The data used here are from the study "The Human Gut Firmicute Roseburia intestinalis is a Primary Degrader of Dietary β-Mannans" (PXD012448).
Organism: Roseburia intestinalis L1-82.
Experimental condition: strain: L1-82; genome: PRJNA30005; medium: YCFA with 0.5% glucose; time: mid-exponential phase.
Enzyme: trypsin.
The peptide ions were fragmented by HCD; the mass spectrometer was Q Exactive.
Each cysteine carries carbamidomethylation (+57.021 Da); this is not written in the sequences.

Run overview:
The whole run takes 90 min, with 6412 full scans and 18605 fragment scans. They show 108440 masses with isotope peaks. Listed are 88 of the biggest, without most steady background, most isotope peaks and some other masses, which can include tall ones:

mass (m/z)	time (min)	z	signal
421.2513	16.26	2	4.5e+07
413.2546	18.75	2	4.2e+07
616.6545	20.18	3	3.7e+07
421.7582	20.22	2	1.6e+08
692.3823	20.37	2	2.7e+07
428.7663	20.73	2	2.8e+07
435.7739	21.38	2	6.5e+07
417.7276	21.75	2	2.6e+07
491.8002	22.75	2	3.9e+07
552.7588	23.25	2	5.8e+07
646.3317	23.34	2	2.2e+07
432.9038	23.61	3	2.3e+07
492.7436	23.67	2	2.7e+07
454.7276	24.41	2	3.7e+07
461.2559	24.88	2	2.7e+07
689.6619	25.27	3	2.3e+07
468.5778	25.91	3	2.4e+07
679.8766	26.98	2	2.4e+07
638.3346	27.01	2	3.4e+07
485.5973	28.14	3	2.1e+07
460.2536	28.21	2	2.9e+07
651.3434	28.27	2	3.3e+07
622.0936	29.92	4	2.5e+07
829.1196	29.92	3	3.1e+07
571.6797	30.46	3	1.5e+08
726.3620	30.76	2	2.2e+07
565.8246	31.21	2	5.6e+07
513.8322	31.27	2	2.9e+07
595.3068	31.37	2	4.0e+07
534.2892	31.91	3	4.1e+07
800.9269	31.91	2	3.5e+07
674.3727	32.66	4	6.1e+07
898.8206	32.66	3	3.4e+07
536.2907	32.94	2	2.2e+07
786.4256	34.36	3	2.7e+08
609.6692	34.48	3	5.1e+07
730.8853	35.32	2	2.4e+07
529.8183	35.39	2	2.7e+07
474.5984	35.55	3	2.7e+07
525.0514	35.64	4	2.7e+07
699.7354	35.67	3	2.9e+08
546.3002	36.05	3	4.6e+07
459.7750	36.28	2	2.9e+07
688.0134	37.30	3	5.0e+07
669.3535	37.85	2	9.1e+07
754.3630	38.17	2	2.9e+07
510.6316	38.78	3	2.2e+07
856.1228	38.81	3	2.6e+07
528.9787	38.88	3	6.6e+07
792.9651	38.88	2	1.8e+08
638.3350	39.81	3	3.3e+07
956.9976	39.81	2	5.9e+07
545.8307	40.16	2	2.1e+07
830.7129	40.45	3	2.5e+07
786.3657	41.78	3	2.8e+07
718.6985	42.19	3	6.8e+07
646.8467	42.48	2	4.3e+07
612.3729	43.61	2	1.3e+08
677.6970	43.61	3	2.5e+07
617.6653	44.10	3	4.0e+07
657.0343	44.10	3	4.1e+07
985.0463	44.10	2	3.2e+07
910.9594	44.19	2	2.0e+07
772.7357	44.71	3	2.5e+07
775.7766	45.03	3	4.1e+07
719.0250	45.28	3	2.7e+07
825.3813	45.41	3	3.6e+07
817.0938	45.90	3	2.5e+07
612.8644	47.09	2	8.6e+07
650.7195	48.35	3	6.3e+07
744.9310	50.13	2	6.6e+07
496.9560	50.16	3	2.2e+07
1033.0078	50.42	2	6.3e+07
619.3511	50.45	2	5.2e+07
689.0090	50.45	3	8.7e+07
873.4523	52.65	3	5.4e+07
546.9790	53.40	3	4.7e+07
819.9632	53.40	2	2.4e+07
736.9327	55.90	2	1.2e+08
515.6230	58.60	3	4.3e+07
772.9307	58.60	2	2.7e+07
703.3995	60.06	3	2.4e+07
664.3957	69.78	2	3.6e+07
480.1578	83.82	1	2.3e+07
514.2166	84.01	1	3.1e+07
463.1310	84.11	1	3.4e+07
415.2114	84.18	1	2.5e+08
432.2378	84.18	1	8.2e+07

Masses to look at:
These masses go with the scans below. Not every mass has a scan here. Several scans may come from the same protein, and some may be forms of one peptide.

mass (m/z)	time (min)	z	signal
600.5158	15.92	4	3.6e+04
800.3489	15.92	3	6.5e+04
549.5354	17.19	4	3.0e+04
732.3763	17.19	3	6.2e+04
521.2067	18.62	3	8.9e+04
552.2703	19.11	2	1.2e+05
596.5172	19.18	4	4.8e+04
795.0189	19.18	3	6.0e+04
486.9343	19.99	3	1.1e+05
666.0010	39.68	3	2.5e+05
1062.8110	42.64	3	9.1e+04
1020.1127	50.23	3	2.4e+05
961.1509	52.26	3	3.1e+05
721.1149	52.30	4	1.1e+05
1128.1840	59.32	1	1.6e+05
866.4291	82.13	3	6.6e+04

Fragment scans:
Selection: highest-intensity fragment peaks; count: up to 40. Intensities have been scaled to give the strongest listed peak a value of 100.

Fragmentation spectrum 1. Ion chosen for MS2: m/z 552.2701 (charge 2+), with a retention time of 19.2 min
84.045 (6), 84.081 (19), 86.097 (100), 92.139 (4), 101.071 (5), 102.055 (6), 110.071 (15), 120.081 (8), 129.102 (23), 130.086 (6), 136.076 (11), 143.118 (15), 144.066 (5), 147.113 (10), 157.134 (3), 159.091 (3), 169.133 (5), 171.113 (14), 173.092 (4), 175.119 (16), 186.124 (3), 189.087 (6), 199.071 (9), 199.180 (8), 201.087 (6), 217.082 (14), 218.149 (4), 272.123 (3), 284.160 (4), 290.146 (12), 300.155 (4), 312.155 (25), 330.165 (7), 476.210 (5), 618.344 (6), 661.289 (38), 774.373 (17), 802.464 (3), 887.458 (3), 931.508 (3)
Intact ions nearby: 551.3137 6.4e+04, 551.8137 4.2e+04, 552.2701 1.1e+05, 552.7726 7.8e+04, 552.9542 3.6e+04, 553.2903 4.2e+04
Shortlist: {"DTLIGQADDR": "99%"}
Assigned peaks:
imm. L/I: 86.097
y6+: 661.289
b3-H2O+: 312.155
y7+: 774.373
y1+: 175.119
internal IG-CO: 143.118
b2+: 217.082
internal IG: 171.113
y2+: 290.146
b2-H2O+: 199.071
b3+: 330.165
imm. Q-NH3: 84.045
a2+: 189.087
imm. Q: 101.071
y4+: 476.210
y8+: 887.458

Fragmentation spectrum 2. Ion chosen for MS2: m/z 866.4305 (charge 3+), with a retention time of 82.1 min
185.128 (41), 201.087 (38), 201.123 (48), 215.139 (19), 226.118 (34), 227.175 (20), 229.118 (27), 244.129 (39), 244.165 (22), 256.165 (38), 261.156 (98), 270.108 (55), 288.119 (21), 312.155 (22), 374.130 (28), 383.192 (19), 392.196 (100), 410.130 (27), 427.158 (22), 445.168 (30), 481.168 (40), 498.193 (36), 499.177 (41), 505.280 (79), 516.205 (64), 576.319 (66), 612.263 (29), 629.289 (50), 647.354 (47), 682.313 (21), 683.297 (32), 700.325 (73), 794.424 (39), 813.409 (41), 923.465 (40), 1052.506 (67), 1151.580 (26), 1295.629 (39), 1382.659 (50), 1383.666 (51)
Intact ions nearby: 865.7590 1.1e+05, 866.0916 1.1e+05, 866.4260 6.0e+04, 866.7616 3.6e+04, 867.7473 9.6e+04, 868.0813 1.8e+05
Shortlist: {"SGNDAAIAIAESISGSVEEFAALMNK selected as M+2": "99%"}
Assigned peaks:
y3+: 392.196
y2+: 261.156
y4+: 505.280
b8+: 700.325
y9+: 1052.506
y5+: 576.319
b6+: 516.205
internal AES-H2O: 270.108
y13+ M+1: 1383.666
b7+: 629.289
y13+: 1382.659
internal SI: 201.123
y6+: 647.354
b9+: 813.409
internal AI: 185.128
b6-NH3+: 499.177
y8+: 923.465
y12+: 1295.629
y2-NH3+: 244.129
y7+: 794.424
internal AE: 201.087
internal AAI: 256.165
b6-H2O+: 498.193
b8-NH3+: 683.297
b5+: 445.168
b7-NH3+: 612.263
b4+: 374.130
internal VE: 229.118
y10+: 1151.580
b5-H2O+: 427.158
b8-H2O+: 682.313
internal AES: 288.119

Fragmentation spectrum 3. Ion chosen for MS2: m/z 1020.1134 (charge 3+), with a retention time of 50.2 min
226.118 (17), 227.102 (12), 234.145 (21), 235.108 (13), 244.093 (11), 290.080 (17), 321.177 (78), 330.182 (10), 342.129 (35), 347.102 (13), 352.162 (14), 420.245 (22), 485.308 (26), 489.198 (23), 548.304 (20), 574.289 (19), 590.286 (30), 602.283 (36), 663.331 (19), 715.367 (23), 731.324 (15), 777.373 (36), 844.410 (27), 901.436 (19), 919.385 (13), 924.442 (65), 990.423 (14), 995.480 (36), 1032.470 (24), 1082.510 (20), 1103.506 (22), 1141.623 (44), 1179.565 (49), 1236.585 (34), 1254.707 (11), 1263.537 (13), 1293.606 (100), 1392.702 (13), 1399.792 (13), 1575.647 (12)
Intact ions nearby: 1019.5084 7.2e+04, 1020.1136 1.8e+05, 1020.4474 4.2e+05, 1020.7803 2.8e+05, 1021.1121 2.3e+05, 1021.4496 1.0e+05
Shortlist: {"LPEDFIEGMACEGGCVGGPSAFNDQVSSK": "99%"}
Assigned peaks:
y13+: 1293.606
y3+: 321.177
y8+: 924.442
y11+: 1179.565
y7+: 777.373
y9+: 995.480
b5+: 602.283
internal PED: 342.129
y12+: 1236.585
y11++: 590.286
b7+: 844.410
b9+: 1032.470
b6+: 715.367
internal PEDF: 489.198
y4+: 420.245
b10+: 1103.506
y2+: 234.145
y5+: 548.304
y10+: 1082.510
y6+: 663.331
a5+: 574.289
b8+: 901.436
internal CE: 290.080
internal PEDFIE: 731.324
b11+: 1263.537
internal CEG: 347.102
internal PE: 227.102
internal DQ: 244.093

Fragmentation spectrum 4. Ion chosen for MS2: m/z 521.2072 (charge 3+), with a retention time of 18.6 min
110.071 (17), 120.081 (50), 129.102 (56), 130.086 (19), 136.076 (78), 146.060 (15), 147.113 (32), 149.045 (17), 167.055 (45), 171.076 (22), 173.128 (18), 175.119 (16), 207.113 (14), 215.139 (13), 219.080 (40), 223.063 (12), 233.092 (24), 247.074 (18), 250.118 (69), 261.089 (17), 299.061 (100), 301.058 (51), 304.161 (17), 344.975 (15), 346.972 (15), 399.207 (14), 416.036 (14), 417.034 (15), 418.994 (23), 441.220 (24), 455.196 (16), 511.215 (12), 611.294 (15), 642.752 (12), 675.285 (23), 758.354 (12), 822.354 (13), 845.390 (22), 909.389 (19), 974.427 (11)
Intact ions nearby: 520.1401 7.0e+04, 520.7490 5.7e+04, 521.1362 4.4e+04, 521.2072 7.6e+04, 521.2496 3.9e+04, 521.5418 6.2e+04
Shortlist: {"NYDMESFSM(+15.99)HRE": "99%"}
Assigned peaks:
imm. Y: 136.076
a2+: 250.118
imm. F: 120.081
y3+: 441.220
y5+: 675.285
y7-CH4SO+: 845.390
y7+: 909.389
b2-NH3+: 261.089
y2+: 304.161
imm. H: 110.071
y7++: 455.196
y6+: 822.354
y10++: 642.752
y6-CH4SO+: 758.354
y8-CH4SO+: 974.427

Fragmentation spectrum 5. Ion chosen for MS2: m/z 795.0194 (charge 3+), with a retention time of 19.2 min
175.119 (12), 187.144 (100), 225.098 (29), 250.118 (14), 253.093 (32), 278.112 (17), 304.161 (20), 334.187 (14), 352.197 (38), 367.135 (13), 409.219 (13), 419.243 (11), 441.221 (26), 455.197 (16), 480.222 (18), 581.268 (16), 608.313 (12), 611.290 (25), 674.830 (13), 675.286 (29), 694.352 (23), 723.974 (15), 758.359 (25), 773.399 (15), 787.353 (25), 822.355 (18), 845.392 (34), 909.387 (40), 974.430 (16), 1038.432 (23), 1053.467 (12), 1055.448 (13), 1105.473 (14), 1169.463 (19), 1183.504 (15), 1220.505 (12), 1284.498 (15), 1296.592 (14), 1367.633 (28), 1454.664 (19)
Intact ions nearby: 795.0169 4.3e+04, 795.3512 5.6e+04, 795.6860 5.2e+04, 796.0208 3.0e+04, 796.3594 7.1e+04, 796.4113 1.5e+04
Relative to scan 4, the neutral mass is about 821.44 Da heavier. Recurring here: that scan's y2+, y3+, y5+, y6+, y7+ and y7++.
Shortlist: {"TIHDNLKNYDMESFSM(+15.99)HRE": "99%"}
Assigned peaks:
a2+: 187.144
y7+: 909.387
b3+: 352.197
y7-CH4SO+: 845.392
internal HD: 253.093
y5+: 675.286
internal HD-CO: 225.098
y3+: 441.221
y5-CH4SO+: 611.290
y6-CH4SO+: 758.359
y8+: 1038.432
b6+: 694.352
y2+: 304.161
y9+: 1169.463
y6+: 822.355
internal IHDN: 480.222
internal NY: 278.112
y7++: 455.197
b5+: 581.268
y8-CH4SO+: 974.430
y10+: 1284.498
internal NY-CO: 250.118
y9-CH4SO+: 1105.473
b3-H2O+: 334.187
internal HDN: 367.135
y10-CH4SO+: 1220.505

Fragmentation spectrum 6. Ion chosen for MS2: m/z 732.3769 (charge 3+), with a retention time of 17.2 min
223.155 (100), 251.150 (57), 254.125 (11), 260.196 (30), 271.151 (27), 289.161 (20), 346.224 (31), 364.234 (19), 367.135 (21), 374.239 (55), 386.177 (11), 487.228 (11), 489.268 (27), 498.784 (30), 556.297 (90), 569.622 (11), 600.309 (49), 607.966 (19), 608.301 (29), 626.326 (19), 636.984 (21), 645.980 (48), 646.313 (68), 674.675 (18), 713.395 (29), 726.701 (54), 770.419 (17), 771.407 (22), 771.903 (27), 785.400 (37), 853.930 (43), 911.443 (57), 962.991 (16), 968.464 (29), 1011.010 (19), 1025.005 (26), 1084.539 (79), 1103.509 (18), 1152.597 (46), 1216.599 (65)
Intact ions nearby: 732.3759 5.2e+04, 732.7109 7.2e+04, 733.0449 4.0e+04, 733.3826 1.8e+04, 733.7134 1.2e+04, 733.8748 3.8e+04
Shortlist: {"NRDTLIGQADDRTIHDNLK": "99%"}
Assigned peaks:
internal IH-CO: 223.155
y9++: 556.297
b10+: 1084.539
internal IH: 251.150
b16++: 911.443
y3+: 374.239
parent-NH3+++: 726.701
b5+: 600.309
b15++: 853.930
b14++: 785.400
y2+: 260.196
y8++: 498.784
b17++: 968.464
b6+: 713.395
b2+: 271.151
y4+: 489.268
b18++: 1025.005
internal HDN: 367.135
y5+: 626.326
b7+: 770.419
y17++: 962.991
b4+: 487.228
b3+: 386.177
b2-NH3+: 254.125

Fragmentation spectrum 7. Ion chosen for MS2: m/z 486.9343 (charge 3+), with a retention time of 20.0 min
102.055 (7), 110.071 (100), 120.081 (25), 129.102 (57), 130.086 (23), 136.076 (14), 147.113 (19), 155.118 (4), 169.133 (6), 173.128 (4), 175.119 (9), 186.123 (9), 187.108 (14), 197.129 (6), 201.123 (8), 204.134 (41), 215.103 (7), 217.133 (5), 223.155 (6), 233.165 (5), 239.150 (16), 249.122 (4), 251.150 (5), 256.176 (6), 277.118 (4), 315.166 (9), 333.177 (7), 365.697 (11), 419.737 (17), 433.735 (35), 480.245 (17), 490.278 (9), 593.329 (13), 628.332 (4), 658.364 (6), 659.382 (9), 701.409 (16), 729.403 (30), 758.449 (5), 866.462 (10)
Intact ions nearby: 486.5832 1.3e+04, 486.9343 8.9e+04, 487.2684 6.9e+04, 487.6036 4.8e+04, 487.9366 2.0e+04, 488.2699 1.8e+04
Shortlist: {"VRPFGTAHIFEGK": "99%"}
Assigned peaks:
imm. H: 110.071
y1-H2O+: 129.102
y2+: 204.134
b8++: 433.735
b7+: 729.403
b2-NH3++: 120.081
y1-NH3+: 130.086
y1+: 147.113
y4+: 480.245
b2-NH3+: 239.150
a7+: 701.409
y2-NH3+: 187.108
y5+: 593.329
y6++: 365.697
b8+: 866.462
y3-H2O+: 315.166
b9++: 490.278
y2-H2O+: 186.123
y3+: 333.177
imm. E: 102.055
b6+: 658.364
internal HI-CO: 223.155
b2+: 256.176
internal HI: 251.150
internal FE-CO: 249.122
b11++: 628.332
internal FE: 277.118

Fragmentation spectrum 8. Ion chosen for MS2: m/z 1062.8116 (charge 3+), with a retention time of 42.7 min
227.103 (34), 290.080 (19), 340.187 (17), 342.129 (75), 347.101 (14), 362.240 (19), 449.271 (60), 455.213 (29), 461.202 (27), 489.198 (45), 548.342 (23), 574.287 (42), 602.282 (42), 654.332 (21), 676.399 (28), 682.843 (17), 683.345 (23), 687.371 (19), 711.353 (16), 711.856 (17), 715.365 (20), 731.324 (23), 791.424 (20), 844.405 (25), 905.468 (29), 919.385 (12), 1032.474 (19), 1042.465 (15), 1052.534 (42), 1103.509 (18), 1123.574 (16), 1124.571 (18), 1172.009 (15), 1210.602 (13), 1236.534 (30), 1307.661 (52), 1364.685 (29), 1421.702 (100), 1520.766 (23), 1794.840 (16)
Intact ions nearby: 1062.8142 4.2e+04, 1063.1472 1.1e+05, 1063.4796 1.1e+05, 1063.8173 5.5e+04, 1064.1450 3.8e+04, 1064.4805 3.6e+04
Compared with scan 3, this peptide measures about 128.09 Da heavier. Shared peaks include scan 3's b5+, b6+, b7+, b9+ and b10+. Shifted by that mass: scan 3's y2+ to 362.240 (y3+ here), y3+ to 449.271 (y4+ here), y4+ to 548.342 (y5+ here), y5+ to 676.399 (y6+ here), y6+ to 791.424 (y7+ here).
Shortlist: {"LPEDFIEGMACEGGCVGGPSAFNDQVSSKK": "99%"}
Assigned peaks:
y14+: 1421.702
internal PED: 342.129
y4+: 449.271
y12+: 1307.661
internal PEDF: 489.198
y9+: 1052.534
b5+: 602.282
a5+: 574.287
internal PE: 227.103
y24++: 1236.534
y8+: 905.468
y13+: 1364.685
b4+: 455.213
y6+: 676.399
b7+: 844.405
y15+: 1520.766
y13++ M+1: 683.345
y5+: 548.342
internal PEDFIE: 731.324
y12++: 654.332
y7+: 791.424
b6+: 715.365
internal CE: 290.080
y3+: 362.240
b9+: 1032.474
a6+: 687.371
y10+ M+1: 1124.571
b10+: 1103.509
y13++: 682.843
b3+: 340.187
y14++ M+1: 711.856
y10+: 1123.574
y14++: 711.353
y18+: 1794.840
y23++: 1172.009
y20++: 1042.465
internal CEG: 347.101
y11+: 1210.602

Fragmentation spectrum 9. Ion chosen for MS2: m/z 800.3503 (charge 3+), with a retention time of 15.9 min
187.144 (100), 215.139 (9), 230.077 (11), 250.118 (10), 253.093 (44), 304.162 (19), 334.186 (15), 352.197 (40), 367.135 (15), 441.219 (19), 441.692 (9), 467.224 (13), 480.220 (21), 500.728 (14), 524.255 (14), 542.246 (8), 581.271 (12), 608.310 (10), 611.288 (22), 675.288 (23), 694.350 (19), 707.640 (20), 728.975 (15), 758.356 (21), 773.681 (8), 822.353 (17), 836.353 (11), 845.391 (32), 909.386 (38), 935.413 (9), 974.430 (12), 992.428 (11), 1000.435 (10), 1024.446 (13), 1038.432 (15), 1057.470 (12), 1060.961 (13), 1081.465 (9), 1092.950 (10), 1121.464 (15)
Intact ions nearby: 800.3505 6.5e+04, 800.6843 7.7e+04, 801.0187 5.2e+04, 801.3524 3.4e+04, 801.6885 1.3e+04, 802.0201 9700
Relative to scan 5, this peptide measures about 15.99 Da heavier. The peaks in common include that scan's b5+, b6+, y2+, y3+, y5+, y6+, y7+ and y8+.
Shortlist: {"TIHDNLKNYDM(+15.99)ESFSM(+15.99)HRE": "99%"}
Assigned peaks:
a2+: 187.144
internal HD: 253.093
b3+: 352.197
y7+: 909.386
y7-CH4SO+: 845.391
y5+: 675.288
y5-CH4SO+: 611.288
y6-CH4SO+: 758.356
internal IHDN: 480.220
y2+: 304.162
y3+: 441.219
b6+: 694.350
y6+: 822.353
y9-CH4SO+: 1121.464
internal HDN: 367.135
y17+++: 728.975
b3-H2O+: 334.186
y8+: 1038.432
y4-CH4SO+: 524.255
y17-CH4SO++: 1060.961
b4+: 467.224
y8-CH4SO+: 974.430
b5+: 581.271
internal DN: 230.077
y17++: 1092.950
b2+: 215.139

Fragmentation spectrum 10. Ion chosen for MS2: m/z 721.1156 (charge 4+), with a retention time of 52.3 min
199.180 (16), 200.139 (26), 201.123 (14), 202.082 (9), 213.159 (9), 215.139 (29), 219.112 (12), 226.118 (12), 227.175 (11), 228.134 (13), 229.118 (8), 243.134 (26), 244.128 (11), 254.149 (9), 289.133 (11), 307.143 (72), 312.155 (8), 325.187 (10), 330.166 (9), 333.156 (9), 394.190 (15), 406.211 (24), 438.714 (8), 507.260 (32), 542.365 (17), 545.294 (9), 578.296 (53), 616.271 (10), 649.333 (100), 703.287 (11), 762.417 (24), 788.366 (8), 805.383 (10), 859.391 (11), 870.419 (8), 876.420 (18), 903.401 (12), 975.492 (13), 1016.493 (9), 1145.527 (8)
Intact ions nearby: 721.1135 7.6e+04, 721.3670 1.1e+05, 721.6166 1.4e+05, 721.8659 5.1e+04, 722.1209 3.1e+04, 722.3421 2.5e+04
Shortlist: {"FANSGGVTAAVLESLKESNDEIAATVCK": "90%"}
Assigned peaks:
y6+: 649.333
y2+: 307.143
y5+: 578.296
y4+: 507.260
internal LE-CO: 215.139
internal LE: 243.134
y7+: 762.417
y3+: 406.211
b10+: 876.420
internal VT: 201.123
b11+: 975.492
internal TAA-H2O: 226.118
b2+: 219.112
internal TAA: 244.128
b10-NH3+: 859.391
y2-H2O+: 289.133
b9+: 805.383
b7-NH3+: 616.271
internal NS: 202.082
internal VL: 213.159
b3+: 333.156
internal LES: 330.166
internal LES-H2O: 312.155

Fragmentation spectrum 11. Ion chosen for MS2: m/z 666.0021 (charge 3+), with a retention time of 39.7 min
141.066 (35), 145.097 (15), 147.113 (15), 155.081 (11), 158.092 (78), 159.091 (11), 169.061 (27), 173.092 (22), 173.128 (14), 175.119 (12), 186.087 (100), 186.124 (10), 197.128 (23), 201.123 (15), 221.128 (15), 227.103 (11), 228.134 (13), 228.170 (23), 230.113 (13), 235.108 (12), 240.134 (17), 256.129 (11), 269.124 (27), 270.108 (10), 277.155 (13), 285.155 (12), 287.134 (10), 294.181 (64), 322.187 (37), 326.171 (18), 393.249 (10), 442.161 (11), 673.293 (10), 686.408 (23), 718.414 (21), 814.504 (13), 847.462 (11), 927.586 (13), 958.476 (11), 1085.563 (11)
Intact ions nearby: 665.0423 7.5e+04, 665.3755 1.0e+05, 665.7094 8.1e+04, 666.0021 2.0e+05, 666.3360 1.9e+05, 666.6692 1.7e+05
Shortlist: {"NATATFSAFTHEPEVVKF": "90%"}
Assigned peaks:
b2+: 186.087
a2+: 158.092
y2+: 294.181
b2-NH3+: 169.061
b3-H2O+: 269.124
y3++: 197.128
internal VK: 228.170
internal AT: 173.092
y6+: 718.414
internal PEV: 326.171
internal AT-CO: 145.097
y2-NH3+: 277.155
internal FS: 235.108
internal AT-H2O: 155.081
y9+: 1085.563
internal EP: 227.103
y7+: 847.462
y3+: 393.249
b3-NH3+: 270.108
b3+: 287.134

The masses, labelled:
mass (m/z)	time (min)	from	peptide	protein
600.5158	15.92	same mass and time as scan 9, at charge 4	TIHDNLKNYDM(+15.99)ESFSM(+15.99)HRE	Iron hydrogenase 1 (A0AAQ2Z6R5)
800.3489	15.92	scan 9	TIHDNLKNYDM(+15.99)ESFSM(+15.99)HRE	Iron hydrogenase 1 (A0AAQ2Z6R5)
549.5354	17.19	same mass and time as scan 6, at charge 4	NRDTLIGQADDRTIHDNLK	Iron hydrogenase 1 (A0AAQ2Z6R5)
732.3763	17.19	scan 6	NRDTLIGQADDRTIHDNLK	Iron hydrogenase 1 (A0AAQ2Z6R5)
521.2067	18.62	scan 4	NYDMESFSM(+15.99)HRE	Iron hydrogenase 1 (A0AAQ2Z6R5)
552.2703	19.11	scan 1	DTLIGQADDR	Iron hydrogenase 1 (A0AAQ2Z6R5)
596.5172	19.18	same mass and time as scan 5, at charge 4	TIHDNLKNYDMESFSM(+15.99)HRE	Iron hydrogenase 1 (A0AAQ2Z6R5)
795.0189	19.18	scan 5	TIHDNLKNYDMESFSM(+15.99)HRE	Iron hydrogenase 1 (A0AAQ2Z6R5)
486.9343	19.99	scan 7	VRPFGTAHIFEGK	Pyridoxamine 5'-phosphate oxidase family protein (C7GEN8)
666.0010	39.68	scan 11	NATATFSAFTHEPEVVKF	Pyridoxamine 5'-phosphate oxidase family protein (C7GEN8)
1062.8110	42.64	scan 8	LPEDFIEGMACEGGCVGGPSAFNDQVSSKK	Iron hydrogenase 1 (A0AAQ2Z6R5)
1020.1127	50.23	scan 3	LPEDFIEGMACEGGCVGGPSAFNDQVSSK	Iron hydrogenase 1 (A0AAQ2Z6R5)
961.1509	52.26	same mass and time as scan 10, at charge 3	FANSGGVTAAVLESLKESNDEIAATVCK	Iron hydrogenase 1 (A0AAQ2Z6R5)
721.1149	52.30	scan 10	FANSGGVTAAVLESLKESNDEIAATVCK	Iron hydrogenase 1 (A0AAQ2Z6R5)
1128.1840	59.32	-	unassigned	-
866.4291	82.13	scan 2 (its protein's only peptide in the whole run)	SGNDAAIAIAESISGSVEEFAALMNK selected as M+2	D-alanyl-D-alanine carboxypeptidase DacB (C7GEA5) (rests on one peptide)

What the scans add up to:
- Scans 1, 3, 4, 5, 6, 8, 9 and 10: 7 peptides of Iron hydrogenase 1 (RIL182_02332, A0AAQ2Z6R5). These scans cover residues 376-403 and 422-482 of its 482 residues.
- Scans 7 and 11: 2 peptides of Pyridoxamine 5'-phosphate oxidase family protein (RIL182_03839, C7GEN8). These scans cover residues 26-38 and 113-130 of its 130 residues.